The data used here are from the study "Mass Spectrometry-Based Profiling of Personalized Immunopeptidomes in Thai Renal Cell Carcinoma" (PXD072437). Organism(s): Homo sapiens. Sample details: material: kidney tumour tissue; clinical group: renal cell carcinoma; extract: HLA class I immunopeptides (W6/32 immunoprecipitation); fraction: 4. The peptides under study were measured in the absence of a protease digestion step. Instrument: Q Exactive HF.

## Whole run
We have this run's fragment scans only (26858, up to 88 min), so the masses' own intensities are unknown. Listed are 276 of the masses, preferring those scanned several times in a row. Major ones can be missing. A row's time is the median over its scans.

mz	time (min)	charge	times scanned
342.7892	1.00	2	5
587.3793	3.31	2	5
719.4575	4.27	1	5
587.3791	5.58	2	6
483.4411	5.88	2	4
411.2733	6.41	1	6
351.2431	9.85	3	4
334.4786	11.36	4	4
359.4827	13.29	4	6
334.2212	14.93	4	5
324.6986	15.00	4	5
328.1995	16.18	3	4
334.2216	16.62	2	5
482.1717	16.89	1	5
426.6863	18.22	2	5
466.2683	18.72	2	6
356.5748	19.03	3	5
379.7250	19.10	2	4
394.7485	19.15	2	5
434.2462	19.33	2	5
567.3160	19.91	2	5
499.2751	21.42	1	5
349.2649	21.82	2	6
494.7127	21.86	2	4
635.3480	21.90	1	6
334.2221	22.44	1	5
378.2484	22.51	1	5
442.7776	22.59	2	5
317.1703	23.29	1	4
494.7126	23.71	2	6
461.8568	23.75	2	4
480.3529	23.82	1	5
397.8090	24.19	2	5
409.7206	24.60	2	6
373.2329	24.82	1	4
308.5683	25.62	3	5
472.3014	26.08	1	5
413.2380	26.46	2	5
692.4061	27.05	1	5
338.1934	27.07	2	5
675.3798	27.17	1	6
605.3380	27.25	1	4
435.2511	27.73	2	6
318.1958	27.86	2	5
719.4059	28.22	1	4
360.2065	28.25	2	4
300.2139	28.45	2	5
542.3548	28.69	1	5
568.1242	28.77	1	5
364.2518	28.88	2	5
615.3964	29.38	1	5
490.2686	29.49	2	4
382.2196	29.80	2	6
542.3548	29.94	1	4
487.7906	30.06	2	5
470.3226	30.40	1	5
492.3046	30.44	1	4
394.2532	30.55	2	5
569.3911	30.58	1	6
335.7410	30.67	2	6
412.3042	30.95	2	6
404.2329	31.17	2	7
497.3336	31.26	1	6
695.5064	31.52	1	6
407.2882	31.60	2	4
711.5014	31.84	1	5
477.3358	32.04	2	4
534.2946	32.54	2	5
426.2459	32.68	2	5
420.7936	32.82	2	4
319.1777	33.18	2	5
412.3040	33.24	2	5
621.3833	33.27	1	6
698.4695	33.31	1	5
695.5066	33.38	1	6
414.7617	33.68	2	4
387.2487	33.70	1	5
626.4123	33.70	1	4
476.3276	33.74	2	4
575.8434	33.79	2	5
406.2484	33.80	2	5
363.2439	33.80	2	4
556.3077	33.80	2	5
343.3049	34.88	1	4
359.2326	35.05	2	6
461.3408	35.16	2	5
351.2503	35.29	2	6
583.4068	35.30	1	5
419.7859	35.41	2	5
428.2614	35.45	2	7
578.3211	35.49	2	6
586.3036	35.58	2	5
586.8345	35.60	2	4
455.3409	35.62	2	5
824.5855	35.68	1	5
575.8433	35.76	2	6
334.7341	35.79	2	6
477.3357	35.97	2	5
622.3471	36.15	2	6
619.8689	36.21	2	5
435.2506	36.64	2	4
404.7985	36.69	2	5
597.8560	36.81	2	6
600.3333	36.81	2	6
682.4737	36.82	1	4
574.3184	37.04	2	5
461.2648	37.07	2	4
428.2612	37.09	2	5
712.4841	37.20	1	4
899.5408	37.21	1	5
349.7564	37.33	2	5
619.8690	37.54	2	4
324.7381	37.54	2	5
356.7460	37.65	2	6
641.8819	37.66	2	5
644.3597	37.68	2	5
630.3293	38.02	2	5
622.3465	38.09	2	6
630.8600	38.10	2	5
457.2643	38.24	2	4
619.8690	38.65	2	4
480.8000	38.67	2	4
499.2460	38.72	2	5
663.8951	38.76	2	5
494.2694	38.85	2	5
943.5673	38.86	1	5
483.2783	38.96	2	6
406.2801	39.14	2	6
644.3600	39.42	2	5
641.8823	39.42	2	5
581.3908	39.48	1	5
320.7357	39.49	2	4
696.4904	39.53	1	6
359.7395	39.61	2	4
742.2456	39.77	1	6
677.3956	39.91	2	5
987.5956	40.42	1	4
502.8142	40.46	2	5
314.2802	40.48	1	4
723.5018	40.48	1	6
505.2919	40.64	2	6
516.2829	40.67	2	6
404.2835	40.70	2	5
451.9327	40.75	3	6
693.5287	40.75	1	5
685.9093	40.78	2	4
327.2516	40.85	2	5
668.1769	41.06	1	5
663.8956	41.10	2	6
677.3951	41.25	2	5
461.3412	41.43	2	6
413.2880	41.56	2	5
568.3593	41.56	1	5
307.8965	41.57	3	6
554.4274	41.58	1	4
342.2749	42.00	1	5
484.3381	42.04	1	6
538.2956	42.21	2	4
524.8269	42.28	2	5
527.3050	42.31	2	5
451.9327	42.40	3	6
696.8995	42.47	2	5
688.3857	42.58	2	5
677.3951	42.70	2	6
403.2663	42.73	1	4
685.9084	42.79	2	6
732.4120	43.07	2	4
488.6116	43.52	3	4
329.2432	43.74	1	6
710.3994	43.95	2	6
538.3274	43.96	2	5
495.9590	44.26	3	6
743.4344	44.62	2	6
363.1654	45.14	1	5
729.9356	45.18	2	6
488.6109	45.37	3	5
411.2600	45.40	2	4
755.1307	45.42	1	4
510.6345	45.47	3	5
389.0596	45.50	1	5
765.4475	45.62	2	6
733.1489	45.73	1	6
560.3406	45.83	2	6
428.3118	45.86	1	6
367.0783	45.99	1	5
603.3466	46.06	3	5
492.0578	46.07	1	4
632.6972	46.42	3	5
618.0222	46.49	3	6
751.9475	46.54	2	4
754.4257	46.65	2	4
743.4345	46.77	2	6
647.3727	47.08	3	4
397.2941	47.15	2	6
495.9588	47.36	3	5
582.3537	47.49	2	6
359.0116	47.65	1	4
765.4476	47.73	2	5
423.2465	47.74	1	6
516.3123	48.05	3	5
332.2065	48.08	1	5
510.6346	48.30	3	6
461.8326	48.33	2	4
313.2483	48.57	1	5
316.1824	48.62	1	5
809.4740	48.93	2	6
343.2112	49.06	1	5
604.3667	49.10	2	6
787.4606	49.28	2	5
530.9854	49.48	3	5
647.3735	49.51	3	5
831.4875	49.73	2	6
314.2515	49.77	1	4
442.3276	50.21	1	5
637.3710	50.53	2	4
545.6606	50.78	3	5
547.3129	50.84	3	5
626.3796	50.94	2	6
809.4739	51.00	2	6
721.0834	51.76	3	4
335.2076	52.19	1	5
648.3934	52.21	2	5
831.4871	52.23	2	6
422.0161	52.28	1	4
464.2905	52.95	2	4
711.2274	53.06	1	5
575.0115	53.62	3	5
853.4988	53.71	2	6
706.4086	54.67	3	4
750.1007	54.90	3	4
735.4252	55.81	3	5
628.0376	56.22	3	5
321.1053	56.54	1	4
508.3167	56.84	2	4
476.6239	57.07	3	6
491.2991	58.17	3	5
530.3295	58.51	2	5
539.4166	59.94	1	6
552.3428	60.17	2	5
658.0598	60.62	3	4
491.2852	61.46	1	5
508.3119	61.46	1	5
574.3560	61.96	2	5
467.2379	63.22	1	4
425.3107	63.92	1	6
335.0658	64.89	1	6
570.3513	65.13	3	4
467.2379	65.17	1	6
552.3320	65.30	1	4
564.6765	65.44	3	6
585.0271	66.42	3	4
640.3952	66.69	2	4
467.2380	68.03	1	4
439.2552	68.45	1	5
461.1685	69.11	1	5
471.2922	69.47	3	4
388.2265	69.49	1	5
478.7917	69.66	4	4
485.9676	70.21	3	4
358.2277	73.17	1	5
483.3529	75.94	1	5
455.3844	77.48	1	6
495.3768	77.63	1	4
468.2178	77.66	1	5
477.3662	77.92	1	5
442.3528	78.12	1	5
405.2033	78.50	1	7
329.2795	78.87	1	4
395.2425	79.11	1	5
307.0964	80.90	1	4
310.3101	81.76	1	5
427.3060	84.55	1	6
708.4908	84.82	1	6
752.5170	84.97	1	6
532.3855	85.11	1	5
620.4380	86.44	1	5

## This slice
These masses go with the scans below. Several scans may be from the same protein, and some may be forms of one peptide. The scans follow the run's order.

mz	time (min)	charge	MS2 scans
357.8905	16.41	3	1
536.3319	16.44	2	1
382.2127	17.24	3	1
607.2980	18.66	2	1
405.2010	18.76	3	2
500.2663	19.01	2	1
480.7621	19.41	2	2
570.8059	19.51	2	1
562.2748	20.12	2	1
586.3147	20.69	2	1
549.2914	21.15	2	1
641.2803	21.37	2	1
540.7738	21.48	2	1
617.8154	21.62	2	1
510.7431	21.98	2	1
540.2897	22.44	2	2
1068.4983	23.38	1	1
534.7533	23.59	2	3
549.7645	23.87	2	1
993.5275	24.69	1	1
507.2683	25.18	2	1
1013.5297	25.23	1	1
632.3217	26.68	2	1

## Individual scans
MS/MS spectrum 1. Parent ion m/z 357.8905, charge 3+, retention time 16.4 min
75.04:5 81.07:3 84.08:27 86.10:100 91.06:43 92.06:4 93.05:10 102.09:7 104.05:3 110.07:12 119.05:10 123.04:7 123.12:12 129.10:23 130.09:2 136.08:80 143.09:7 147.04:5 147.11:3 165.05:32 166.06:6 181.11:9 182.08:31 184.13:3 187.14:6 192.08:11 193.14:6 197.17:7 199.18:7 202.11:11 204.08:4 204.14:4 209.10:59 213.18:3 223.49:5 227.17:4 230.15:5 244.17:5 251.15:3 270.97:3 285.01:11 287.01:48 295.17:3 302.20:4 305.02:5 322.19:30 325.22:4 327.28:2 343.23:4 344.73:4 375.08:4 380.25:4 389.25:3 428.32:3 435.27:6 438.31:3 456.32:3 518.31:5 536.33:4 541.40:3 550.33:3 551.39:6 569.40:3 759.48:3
Putative peptide: AHILTKILY [very high]
Annotated peaks:
K-NH3 immonium	84.08
L/I immonium	86.10
H immonium	110.07
Y immonium	136.08
a2	181.11
y1	182.08
internal IL-CO	199.18
b2	209.10
internal IL	227.17
internal TK	230.15
internal HI	251.15
y2	295.17
b3	322.19
internal LTK-H2O	325.22
internal LTK	343.23
b7-H2O++	380.25
b7++	389.25
b4	435.27
internal ILTK	456.32
b5-H2O	518.31
b7-H2O	759.48

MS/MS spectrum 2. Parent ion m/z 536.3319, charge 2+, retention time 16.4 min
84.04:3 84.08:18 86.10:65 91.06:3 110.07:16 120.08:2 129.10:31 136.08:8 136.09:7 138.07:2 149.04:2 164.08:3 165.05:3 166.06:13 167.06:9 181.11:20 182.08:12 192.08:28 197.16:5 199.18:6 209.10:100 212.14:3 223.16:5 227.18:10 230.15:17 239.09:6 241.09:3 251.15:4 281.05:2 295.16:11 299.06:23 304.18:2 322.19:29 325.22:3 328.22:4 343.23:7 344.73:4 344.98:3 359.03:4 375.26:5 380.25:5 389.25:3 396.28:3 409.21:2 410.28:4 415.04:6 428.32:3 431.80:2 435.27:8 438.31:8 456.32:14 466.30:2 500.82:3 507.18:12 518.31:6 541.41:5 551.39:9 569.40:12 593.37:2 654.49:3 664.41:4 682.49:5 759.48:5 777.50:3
The same neutral mass as scan 1, at another charge and at about the same time. Shared peaks include that scan's b2, b3, b4, b7++, y1 and y2.
Putative peptide: AHILTKILY [very high]
Annotated peaks:
K-NH3 immonium	84.08
L/I immonium	86.10
H immonium	110.07
Y immonium	136.08
a2	181.11
y1	182.08
internal IL-CO	199.18
b2	209.10
internal TK-H2O	212.14
internal HI-CO	223.16
internal IL	227.18
internal TK	230.15
internal HI	251.15
y2	295.16
b3-H2O	304.18
b3	322.19
internal LTK-H2O	325.22
internal ILT	328.22
internal LTK	343.23
b7-H2O++	380.25
b7++	389.25
b4	435.27
internal ILTK	456.32
y8++	500.82
b5-H2O	518.31
b6	664.41
b7-H2O	759.48
b7	777.50

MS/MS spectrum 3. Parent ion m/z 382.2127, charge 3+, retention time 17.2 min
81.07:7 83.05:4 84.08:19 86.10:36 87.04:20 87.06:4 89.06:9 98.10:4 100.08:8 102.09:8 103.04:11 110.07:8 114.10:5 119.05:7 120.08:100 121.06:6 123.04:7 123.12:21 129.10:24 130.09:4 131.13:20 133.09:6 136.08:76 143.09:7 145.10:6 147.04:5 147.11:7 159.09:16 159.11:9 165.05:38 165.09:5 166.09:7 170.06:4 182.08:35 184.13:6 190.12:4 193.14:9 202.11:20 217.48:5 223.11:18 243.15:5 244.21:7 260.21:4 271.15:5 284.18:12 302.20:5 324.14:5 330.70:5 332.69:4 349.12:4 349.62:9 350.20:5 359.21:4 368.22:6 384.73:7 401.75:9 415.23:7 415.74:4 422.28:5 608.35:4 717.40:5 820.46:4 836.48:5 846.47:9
Putative peptide: WHIRAVTVY [low]
Annotated peaks:
L/I immonium	86.10
H immonium	110.07
Y immonium	136.08
W immonium	159.09
y1	182.08
b2	324.14
b5++	332.69
b7-H2O	846.47

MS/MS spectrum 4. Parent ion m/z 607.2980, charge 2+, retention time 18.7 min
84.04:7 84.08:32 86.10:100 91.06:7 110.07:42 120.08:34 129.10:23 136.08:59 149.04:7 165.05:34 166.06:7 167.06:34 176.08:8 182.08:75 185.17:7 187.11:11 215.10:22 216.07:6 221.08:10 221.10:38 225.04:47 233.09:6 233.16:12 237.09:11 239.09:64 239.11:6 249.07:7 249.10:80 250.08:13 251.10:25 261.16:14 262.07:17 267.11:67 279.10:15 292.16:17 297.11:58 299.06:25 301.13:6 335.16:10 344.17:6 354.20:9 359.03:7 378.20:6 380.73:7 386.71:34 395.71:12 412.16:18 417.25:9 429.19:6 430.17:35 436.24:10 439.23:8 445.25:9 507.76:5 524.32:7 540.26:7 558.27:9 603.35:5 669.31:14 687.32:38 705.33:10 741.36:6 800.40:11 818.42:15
Putative peptide: EHYKFIVDY [very high]
Annotated peaks:
E-H2O immonium	84.04
K-NH3 immonium	84.08
L/I immonium	86.10
H immonium	110.07
F immonium	120.08
Y immonium	136.08
y1	182.08
internal VD-CO	187.11
internal VD	215.10
internal FI-CO	233.16
a2	239.11
b2-H2O	249.10
internal FI	261.16
b2	267.11
y2-H2O	279.10
internal YK	292.16
y2	297.11
internal HY	301.13
b5-H2O++	344.17
b3-H2O	412.16
b3	430.17
internal YKF	439.23
b8-H2O++	507.76
b4-H2O	540.26
b4	558.27
b5-H2O	687.32
b5	705.33
b6-H2O	800.40
b6	818.42

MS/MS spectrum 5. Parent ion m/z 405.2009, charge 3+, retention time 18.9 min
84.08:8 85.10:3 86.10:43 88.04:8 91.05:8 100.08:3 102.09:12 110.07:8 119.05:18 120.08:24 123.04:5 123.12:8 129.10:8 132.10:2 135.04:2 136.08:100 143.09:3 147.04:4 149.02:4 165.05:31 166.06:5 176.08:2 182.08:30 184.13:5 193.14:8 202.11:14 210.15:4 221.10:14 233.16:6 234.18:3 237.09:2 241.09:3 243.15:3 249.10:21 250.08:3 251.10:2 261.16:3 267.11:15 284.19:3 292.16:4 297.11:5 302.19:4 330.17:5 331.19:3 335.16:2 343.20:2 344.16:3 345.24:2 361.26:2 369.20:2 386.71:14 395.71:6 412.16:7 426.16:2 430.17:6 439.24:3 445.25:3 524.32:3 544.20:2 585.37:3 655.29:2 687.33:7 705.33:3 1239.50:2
The same neutral mass as scan 4, at another charge and at about the same time. Shared peaks include that scan's b2, b3, b5, y1 and y2.
Putative peptide: EHYKFIVDY [very high]
Annotated peaks:
K-NH3 immonium	84.08
L/I immonium	86.10
D immonium	88.04
H immonium	110.07
F immonium	120.08
Y immonium	136.08
y1	182.08
internal FI-CO	233.16
b2-H2O	249.10
internal FI	261.16
b2	267.11
internal YK	292.16
y2	297.11
b5-H2O++	344.16
b3-H2O	412.16
b3	430.17
internal YKF	439.24
b5-H2O	687.33
b5	705.33

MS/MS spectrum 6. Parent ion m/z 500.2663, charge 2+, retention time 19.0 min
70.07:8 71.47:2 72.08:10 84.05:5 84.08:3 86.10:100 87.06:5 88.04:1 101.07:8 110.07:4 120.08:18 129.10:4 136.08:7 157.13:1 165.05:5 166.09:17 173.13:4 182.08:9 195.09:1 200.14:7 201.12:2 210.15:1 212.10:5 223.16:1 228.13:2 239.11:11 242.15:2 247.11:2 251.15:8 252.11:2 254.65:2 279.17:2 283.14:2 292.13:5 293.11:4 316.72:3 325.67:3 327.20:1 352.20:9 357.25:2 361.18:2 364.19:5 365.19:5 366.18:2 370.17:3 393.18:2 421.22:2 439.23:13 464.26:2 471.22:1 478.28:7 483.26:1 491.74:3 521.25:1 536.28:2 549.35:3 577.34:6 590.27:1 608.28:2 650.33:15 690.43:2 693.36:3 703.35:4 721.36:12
Putative peptide: THISPNAIF [very high]
Annotated peaks:
P immonium	70.07
L/I immonium	86.10
N immonium	87.06
H immonium	110.07
F immonium	120.08
y1	166.09
internal IS-CO	173.13
internal IS	201.12
internal PN	212.10
internal HI-CO	223.16
b2	239.11
internal HI	251.15
y2	279.17
internal PNA	283.14
b6++	325.67
b3	352.20
b7++	361.18
internal SPNA	370.17
b4-H2O	421.22
b4	439.23
b5	536.28
b6	650.33
a7	693.36
b7-H2O	703.35
b7	721.36

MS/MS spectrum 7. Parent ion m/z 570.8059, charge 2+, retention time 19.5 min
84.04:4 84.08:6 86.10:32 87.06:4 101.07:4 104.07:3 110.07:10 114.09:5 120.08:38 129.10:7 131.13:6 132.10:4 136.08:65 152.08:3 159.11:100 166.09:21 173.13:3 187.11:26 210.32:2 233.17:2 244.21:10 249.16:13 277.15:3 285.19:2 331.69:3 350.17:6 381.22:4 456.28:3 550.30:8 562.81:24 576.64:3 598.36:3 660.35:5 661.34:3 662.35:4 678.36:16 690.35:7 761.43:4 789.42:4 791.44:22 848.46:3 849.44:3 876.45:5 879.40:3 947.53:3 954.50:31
Putative peptide: SVYLQREVF [very high]
Annotated peaks:
E-H2O immonium	84.04
L/I immonium	86.10
Q immonium	101.07
F immonium	120.08
Y immonium	136.08
a2	159.11
y1	166.09
b2	187.11
internal YL-CO	249.16
internal YL	277.15
b3	350.17
y4	550.30
y5-H2O	660.35
y5-NH3	661.34
y5	678.36
y6	791.44
a7	848.46
b7	876.45
y7	954.50

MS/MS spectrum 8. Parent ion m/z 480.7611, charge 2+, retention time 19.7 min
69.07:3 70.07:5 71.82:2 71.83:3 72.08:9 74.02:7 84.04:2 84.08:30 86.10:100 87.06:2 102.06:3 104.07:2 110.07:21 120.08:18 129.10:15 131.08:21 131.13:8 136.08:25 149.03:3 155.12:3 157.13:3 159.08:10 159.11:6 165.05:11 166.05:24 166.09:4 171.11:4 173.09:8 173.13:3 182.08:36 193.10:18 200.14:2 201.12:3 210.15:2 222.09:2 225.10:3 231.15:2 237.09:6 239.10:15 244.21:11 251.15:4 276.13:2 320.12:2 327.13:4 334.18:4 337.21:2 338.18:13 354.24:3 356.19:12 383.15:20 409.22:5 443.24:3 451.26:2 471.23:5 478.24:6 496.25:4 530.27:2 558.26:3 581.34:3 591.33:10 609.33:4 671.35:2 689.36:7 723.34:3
Putative peptide: THVASLLGY [very high]
Annotated peaks:
V immonium	72.08
L/I immonium	86.10
H immonium	110.07
internal AS-CO	131.08
Y immonium	136.08
internal AS	159.08
internal VA	171.11
internal SL-CO	173.13
y1	182.08
internal SL	201.12
y2	239.10
y3-H2O	334.18
b3	338.18
b4	409.22
b5-H2O	478.24
b5	496.25
a6	581.34
b6-H2O	591.33
b6	609.33

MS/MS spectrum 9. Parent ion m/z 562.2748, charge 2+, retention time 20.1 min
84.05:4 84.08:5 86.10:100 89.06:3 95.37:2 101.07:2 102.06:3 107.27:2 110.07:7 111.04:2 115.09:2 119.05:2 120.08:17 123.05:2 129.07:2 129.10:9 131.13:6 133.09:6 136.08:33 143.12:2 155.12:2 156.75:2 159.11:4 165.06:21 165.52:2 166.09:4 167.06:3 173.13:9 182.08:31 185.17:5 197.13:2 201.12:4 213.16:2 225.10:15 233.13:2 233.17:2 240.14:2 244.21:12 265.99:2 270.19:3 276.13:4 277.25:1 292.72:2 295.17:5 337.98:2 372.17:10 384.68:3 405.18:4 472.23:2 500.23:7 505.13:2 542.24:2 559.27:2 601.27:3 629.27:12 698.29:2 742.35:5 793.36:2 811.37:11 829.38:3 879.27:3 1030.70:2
Putative peptide: SHFQELSIY [very high]
Annotated peaks:
E-H2O immonium	84.05
L/I immonium	86.10
Q immonium	101.07
E immonium	102.06
H immonium	110.07
F immonium	120.08
Y immonium	136.08
internal LS-CO	173.13
y1	182.08
internal LS	201.12
b2	225.10
internal FQ	276.13
y2	295.17
b3	372.17
internal FQE	405.18
a4	472.23
b4	500.23
internal HFQE	542.24
a5	601.27
b5	629.27
b6	742.35
b7-H2O	811.37
b7	829.38

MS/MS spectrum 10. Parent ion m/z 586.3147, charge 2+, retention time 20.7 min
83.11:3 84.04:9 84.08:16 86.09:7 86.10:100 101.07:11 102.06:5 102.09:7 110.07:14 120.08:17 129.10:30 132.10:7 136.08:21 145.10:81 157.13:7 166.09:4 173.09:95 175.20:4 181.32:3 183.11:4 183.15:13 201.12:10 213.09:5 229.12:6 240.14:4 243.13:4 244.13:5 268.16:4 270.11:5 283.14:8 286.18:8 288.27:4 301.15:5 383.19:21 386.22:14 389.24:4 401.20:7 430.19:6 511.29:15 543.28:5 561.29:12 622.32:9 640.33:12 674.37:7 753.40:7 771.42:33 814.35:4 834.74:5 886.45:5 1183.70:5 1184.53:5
Putative peptide: TALDPLGDKEI [very high]
Annotated peaks:
E-H2O immonium	84.04
K-NH3 immonium	84.08
L/I immonium	86.10
E immonium	102.06
y1	132.10
a2	145.10
b2	173.09
internal LD-CO	201.12
internal DP	213.09
internal LD	229.12
y2-H2O	243.13
internal DK	244.13
b3-H2O	268.16
b3	286.18
internal GDK	301.15
b4-H2O	383.19
y7++	386.22
y3	389.24
b4	401.20
internal PLGDK	511.29
y5-H2O	543.28
y5	561.29
internal PLGDKE	640.33
y6	674.37
y7	771.42
y8	886.45

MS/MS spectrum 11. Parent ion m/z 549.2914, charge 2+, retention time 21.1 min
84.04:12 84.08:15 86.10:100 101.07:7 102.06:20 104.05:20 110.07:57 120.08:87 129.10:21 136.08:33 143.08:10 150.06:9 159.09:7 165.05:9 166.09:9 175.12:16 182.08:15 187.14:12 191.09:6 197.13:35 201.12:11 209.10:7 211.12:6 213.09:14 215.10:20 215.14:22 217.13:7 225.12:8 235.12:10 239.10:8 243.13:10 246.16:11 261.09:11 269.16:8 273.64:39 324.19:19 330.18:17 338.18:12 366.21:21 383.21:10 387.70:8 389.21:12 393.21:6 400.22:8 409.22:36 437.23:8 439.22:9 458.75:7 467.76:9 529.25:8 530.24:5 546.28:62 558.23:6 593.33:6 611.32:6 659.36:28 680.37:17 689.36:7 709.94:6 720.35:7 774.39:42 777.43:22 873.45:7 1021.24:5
Putative peptide: [Gln->pyro-Glu]-QLVDLHARY [very high]
Annotated peaks:
a1	84.04
L/I immonium	86.10
Q immonium	101.07
H immonium	110.07
Y immonium	136.08
y1	182.08
a2	197.13
internal HA	209.10
internal VD	215.10
b2	225.12
y4++	273.64
b3	324.19
y5++	330.18
y2	338.18
y6++	387.70
y3	409.22
y7++	437.23
b4	439.22
b8++	458.75
y4-NH3	529.25
y4	546.28
y5	659.36
b6	689.36
y6	774.39
y7	873.45

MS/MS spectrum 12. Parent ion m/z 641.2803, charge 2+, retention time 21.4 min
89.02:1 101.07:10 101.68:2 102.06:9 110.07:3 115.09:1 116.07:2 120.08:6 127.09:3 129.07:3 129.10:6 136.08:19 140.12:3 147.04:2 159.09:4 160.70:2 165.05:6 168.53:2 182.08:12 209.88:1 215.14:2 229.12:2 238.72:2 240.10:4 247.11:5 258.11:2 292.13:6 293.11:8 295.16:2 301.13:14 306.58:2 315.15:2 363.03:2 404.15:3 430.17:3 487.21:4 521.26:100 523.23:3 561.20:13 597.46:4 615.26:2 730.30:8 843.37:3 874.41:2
Putative peptide: YHWQDLEQY [very high]
Annotated peaks:
Q immonium	101.07
E immonium	102.06
H immonium	110.07
Y immonium	136.08
W immonium	159.09
y1	182.08
y2-H2O	292.13
y2-NH3	293.11
b2	301.13
internal WQD	430.17
b3	487.21
b4	615.26
b5	730.30
b6	843.37

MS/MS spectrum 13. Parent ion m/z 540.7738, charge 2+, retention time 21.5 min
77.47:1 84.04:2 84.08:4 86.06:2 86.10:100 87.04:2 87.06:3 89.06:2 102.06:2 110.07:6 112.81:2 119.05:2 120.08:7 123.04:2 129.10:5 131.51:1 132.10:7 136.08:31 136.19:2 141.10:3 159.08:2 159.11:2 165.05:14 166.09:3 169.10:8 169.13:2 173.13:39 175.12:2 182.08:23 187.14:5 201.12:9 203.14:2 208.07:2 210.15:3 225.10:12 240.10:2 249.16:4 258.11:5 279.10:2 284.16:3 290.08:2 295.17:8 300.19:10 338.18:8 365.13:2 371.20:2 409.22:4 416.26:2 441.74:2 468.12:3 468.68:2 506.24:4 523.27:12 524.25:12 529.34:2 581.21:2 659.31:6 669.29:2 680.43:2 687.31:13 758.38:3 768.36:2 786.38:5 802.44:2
Putative peptide: SHLADYVLY [very high]
Annotated peaks:
L/I immonium	86.10
H immonium	110.07
Y immonium	136.08
y1	182.08
b2	225.10
internal DY	279.10
y2	295.17
b3	338.18
b4	409.22
b5-H2O	506.24
b5	524.25
a6	659.31
b6	687.31
a7	758.38
b7-H2O	768.36
b7	786.38

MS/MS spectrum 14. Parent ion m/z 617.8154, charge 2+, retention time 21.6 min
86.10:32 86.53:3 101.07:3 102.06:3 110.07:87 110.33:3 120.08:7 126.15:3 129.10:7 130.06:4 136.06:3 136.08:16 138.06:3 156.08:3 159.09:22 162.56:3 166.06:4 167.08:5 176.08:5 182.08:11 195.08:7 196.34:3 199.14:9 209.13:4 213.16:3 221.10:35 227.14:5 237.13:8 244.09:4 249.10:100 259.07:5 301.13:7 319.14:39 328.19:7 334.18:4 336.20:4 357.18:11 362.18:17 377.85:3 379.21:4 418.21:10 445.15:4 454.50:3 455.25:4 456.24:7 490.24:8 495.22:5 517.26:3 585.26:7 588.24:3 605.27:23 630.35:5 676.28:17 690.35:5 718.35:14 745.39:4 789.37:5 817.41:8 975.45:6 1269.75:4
Putative peptide: [Gln->pyro-Glu]-QHIQDIVVHY [very high]
Annotated peaks:
L/I immonium	86.10
Q immonium	101.07
H immonium	110.07
Y immonium	136.08
y1	182.08
internal VV	199.14
internal IV	213.16
a2	221.10
internal VH	237.13
internal QD	244.09
b2	249.10
y2-H2O	301.13
y2	319.14
internal DIV	328.19
a3	334.18
internal VVH	336.20
internal IQD	357.18
b3	362.18
internal HIQ	379.21
y3	418.21
internal QDIV	456.24
b4	490.24
b5-NH3	588.24
b5	605.27
y5	630.35
b6	718.35
y6	745.39
b7	817.41

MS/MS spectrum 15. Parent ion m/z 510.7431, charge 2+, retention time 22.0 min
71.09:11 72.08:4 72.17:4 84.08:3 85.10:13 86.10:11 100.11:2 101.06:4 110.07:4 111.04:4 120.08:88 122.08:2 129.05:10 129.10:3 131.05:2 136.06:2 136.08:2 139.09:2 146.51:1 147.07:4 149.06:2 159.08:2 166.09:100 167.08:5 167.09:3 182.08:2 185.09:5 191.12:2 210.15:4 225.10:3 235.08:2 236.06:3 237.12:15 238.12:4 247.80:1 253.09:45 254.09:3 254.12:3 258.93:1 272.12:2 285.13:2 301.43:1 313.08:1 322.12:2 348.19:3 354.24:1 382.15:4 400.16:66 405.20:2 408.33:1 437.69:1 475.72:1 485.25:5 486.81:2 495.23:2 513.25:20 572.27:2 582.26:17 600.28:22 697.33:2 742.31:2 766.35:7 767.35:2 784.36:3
Putative peptide: DHFISPSAF [very high]
Annotated peaks:
L/I immonium	86.10
H immonium	110.07
F immonium	120.08
internal SA	159.08
y1	166.09
internal SP-H2O	167.08
y1 iso1	167.09
internal SP	185.09
a2	225.10
b2-H2O	235.08
y2	237.12
b2	253.09
internal SPS-H2O	254.12
internal SPS	272.12
internal HF	285.13
internal FIS	348.19
b3-H2O	382.15
b3	400.16
a4	485.25
b4-H2O	495.23
b4	513.25
b5-H2O	582.26
b5	600.28
b6	697.33
b7-H2O	766.35
b7	784.36

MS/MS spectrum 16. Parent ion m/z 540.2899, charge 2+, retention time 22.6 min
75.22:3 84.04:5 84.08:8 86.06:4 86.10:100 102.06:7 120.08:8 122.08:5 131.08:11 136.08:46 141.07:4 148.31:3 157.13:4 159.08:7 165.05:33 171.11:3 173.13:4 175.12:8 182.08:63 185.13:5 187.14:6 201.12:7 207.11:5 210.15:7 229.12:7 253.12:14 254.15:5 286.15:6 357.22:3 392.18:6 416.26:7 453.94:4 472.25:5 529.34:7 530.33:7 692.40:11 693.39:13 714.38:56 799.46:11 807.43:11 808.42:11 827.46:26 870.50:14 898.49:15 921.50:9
Putative peptide: SLRDLELAY [very high]
Annotated peaks:
E-H2O immonium	84.04
L/I immonium	86.10
E immonium	102.06
Y immonium	136.08
internal LA-CO	157.13
a2	173.13
y1	182.08
internal LA	185.13
b2	201.12
internal DL	229.12
y2	253.12
b3	357.22
b4	472.25
b6	714.38
a7	799.46
b7	827.46
b8	898.49

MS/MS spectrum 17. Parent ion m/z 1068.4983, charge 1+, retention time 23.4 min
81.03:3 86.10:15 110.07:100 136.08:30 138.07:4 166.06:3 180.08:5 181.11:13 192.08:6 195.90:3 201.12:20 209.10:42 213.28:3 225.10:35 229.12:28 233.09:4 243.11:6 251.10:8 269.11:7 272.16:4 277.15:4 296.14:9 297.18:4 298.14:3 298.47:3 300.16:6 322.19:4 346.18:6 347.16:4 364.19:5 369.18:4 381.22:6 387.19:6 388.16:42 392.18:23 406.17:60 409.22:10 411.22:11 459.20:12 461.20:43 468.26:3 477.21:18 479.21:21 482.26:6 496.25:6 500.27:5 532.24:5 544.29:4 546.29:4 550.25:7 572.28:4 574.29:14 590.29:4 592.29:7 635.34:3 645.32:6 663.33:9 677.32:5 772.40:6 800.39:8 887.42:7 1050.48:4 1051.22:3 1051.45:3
Putative peptide: DLYSLAHSY [very high]
Annotated peaks:
L/I immonium	86.10
H immonium	110.07
Y immonium	136.08
internal AH-CO	181.11
a2	201.12
internal AH	209.10
internal HS	225.10
b2	229.12
y2-H2O	251.10
y2	269.11
internal SLA	272.16
internal LY	277.15
internal AHS	296.14
internal LAH	322.19
a3	364.19
y3-H2O	388.16
b3	392.18
y3	406.17
internal SLAH	409.22
y4-H2O	459.20
b4-H2O	461.20
y4	477.21
b4	479.21
y5-H2O	572.28
b5-H2O	574.29
y5	590.29
b5	592.29
a6	635.34
b6-H2O	645.32
b6	663.33
y6	677.32
a7	772.40
b7	800.39
b8	887.42
parent-H2O	1050.48

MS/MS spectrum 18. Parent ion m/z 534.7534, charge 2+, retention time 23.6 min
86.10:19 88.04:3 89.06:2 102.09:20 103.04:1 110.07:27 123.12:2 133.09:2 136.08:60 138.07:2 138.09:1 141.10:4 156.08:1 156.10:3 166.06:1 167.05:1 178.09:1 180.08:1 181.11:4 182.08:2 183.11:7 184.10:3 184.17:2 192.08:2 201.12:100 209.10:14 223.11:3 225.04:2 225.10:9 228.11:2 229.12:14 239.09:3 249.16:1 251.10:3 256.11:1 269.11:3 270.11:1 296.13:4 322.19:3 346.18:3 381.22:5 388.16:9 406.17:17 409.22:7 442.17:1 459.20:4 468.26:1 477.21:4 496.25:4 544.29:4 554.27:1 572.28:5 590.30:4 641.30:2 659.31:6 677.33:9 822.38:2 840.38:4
Same neutral mass as scan 17, at another charge and at about the same time. The peaks in common include scan 17's b2, y2, y3, y4, y5 and y6.
Putative peptide: DLYSLAHSY [very high]
Annotated peaks:
L/I immonium	86.10
a1	88.04
H immonium	110.07
Y immonium	136.08
internal AH-CO	181.11
y1	182.08
a2	201.12
internal AH	209.10
internal HS	225.10
b2	229.12
y2-H2O	251.10
y2	269.11
internal AHS	296.13
internal LAH	322.19
y3-H2O	388.16
y3	406.17
internal SLAH	409.22
y4-H2O	459.20
y4	477.21
y5-H2O	572.28
y5	590.30
y6-H2O	659.31
y6	677.33
y7-H2O	822.38
y7	840.38

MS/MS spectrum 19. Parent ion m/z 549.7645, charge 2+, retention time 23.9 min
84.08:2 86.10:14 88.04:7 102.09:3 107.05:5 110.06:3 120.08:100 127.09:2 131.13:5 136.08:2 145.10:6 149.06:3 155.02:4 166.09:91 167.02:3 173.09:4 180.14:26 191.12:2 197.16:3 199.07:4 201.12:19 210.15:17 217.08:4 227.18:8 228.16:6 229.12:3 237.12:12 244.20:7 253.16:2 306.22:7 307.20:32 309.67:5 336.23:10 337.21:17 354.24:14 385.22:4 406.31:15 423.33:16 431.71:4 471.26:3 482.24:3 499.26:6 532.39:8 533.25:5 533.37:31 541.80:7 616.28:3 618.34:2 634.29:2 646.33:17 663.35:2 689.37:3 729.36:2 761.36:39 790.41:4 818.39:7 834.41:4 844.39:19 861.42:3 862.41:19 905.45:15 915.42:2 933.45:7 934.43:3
Putative peptide: DIRNFDTAF [very high]
Annotated peaks:
L/I immonium	86.10
a1	88.04
F immonium	120.08
internal TA-CO	145.10
y1	166.09
internal TA	173.09
internal DT-H2O	199.07
a2	201.12
internal DT	217.08
b2	229.12
y2	237.12
b3	385.22
b7++	431.71
b4-NH3	482.24
b4	499.26
internal RNFD	533.25
a5	618.34
b5	646.33
b6	761.36
a7	834.41
b7-H2O	844.39
b7	862.41
a8	905.45
b8-H2O	915.42
b8	933.45

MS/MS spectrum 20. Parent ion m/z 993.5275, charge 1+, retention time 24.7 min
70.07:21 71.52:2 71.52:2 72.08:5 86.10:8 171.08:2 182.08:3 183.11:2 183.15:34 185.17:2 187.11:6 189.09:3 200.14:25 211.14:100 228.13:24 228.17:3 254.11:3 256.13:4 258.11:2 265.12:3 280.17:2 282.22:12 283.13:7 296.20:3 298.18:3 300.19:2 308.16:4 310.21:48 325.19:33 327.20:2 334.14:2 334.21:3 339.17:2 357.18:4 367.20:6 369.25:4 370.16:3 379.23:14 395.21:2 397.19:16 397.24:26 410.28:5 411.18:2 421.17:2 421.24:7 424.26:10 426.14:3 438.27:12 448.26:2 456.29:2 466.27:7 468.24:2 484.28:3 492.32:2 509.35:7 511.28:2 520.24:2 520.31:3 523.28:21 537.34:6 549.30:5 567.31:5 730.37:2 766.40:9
Putative peptide: NLPLVSSTY [very high]
Annotated peaks:
P immonium	70.07
V immonium	72.08
L/I immonium	86.10
y1	182.08
a2	200.14
b2	228.13
y2-H2O	265.12
y2	283.13
internal LVS	300.19
internal PLV	310.21
b3	325.19
y3	370.16
internal PLVS	397.24
a4	410.28
b4-NH3	421.24
b4	438.27
internal PLVSS	484.28
b5-NH3	520.31
b5	537.34
y7	766.40

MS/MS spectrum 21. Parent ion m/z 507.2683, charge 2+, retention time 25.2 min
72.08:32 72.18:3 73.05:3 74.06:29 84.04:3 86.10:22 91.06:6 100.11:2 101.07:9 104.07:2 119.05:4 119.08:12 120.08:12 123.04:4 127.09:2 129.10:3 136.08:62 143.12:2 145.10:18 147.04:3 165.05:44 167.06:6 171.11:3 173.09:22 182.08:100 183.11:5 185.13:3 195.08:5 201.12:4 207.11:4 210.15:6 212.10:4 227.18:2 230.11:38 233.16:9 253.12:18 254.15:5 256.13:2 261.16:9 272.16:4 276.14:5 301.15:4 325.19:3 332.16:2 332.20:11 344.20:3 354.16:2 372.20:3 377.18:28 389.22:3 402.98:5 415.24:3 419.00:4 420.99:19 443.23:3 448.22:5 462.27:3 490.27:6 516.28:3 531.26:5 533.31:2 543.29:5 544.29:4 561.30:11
Putative peptide: TQFIAVTAY [very high]
Annotated peaks:
V immonium	72.08
a1	74.06
Q-NH3 immonium	84.04
L/I immonium	86.10
Q immonium	101.07
F immonium	120.08
Y immonium	136.08
internal AV-CO	143.12
internal TA-CO	145.10
internal AV	171.11
internal TA	173.09
y1	182.08
internal VT-H2O	183.11
internal IA	185.13
internal VT	201.12
b2-H2O	212.10
b2	230.11
internal FI-CO	233.16
y2	253.12
internal AVT-H2O	254.15
internal FI	261.16
internal AVT	272.16
internal QF	276.14
internal FIA	332.20
y3	354.16
b3	377.18
internal QFI	389.22
a4	462.27
b4	490.27
a5	533.31
b5-H2O	543.29
b5	561.30

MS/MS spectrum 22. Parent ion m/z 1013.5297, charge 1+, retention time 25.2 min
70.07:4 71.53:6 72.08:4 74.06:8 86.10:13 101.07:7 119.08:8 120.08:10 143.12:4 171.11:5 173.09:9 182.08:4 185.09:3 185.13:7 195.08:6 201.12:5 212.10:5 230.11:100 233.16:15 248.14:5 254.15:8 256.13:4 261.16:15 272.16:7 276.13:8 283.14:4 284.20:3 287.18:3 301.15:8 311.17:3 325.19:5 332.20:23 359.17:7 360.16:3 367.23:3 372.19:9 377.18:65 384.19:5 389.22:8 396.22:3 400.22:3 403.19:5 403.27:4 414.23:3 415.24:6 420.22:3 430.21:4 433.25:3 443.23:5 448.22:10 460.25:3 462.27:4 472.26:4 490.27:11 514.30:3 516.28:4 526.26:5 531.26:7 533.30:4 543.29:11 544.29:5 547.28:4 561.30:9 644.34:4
The same neutral mass as scan 21, at another charge and at about the same time. Recurring here: that scan's b2, b3, b4, b5 and y1.
Putative peptide: TQFIAVTAY [very high]
Annotated peaks:
V immonium	72.08
a1	74.06
L/I immonium	86.10
Q immonium	101.07
F immonium	120.08
internal AV-CO	143.12
internal AV	171.11
internal TA	173.09
y1	182.08
internal IA	185.13
internal VT	201.12
b2	230.11
internal FI-CO	233.16
internal QF-CO	248.14
internal AVT-H2O	254.15
internal FI	261.16
internal AVT	272.16
internal QF	276.13
internal IAV	284.20
internal FIA	332.20
b3	377.18
internal QFI	389.22
internal QFIA	460.25
a4	462.27
b4-H2O	472.26
b4	490.27
a5	533.30
b5-H2O	543.29
b5	561.30

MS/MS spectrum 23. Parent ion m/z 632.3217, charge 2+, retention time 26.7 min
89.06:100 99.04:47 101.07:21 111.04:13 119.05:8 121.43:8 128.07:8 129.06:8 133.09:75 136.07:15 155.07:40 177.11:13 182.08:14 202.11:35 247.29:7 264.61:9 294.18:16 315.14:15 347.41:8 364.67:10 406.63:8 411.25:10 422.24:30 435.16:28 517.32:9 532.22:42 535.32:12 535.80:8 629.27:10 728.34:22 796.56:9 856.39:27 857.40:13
Putative peptide: [Gln->pyro-Glu]-QHADPPVQILY [very high]
Annotated peaks:
Q immonium	101.07
Y immonium	136.07
y1	182.08
internal PPV	294.18
b6++	315.14
b7++	364.67
internal PPVQ	422.24
b4	435.16
b5	532.22
internal PPVQI	535.32
b6	629.27
b7	728.34
b8	856.39

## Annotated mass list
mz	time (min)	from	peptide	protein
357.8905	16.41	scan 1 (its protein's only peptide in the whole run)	AHILTKILY	COPG1 (rests on one peptide)
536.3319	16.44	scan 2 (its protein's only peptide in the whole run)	AHILTKILY	COPG1 (rests on one peptide)
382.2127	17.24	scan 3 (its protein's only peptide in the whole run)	WHIRAVTVY (uncertain)	ALG1, if the peptide is right (rests on one peptide)
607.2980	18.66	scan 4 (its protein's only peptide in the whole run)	EHYKFIVDY	KIFBP (rests on one peptide)
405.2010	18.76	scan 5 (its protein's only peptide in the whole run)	EHYKFIVDY	KIFBP (rests on one peptide)
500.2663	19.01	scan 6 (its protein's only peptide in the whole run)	THISPNAIF	SOX9 (rests on one peptide)
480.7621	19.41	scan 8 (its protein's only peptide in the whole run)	THVASLLGY	HERC1 (rests on one peptide)
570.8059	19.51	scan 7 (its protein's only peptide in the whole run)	SVYLQREVF	UGGT2 (rests on one peptide)
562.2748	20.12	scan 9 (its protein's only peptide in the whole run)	SHFQELSIY	ADAR (rests on one peptide)
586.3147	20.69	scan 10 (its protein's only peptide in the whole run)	TALDPLGDKEI	DAB2 (rests on one peptide)
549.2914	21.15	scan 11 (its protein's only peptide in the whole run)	[Gln->pyro-Glu]-QLVDLHARY	GPX4 (rests on one peptide)
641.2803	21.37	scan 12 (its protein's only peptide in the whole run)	YHWQDLEQY	ALG12 (rests on one peptide)
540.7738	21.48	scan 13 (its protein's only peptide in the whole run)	SHLADYVLY	MAN2A1 (rests on one peptide)
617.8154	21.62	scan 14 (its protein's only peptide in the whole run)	[Gln->pyro-Glu]-QHIQDIVVHY	RPN1 (rests on one peptide)
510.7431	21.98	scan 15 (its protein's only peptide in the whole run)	DHFISPSAF	ASCC2 (rests on one peptide)
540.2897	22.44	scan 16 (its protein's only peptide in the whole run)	SLRDLELAY	PTCD3 (rests on one peptide)
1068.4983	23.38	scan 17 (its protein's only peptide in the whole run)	DLYSLAHSY	NUPR1 (rests on one peptide)
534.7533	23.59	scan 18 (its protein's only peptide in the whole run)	DLYSLAHSY	NUPR1 (rests on one peptide)
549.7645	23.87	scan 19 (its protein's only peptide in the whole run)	DIRNFDTAF	SGK3 (rests on one peptide)
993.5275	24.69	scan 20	NLPLVSSTY	PLIN2
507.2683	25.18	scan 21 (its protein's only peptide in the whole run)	TQFIAVTAY	EOMES (or a close relative) (rests on one peptide)
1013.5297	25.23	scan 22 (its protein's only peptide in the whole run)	TQFIAVTAY	EOMES (or a close relative) (rests on one peptide)
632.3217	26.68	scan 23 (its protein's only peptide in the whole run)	[Gln->pyro-Glu]-QHADPPVQILY	EIF3CL (or a close relative) (rests on one peptide)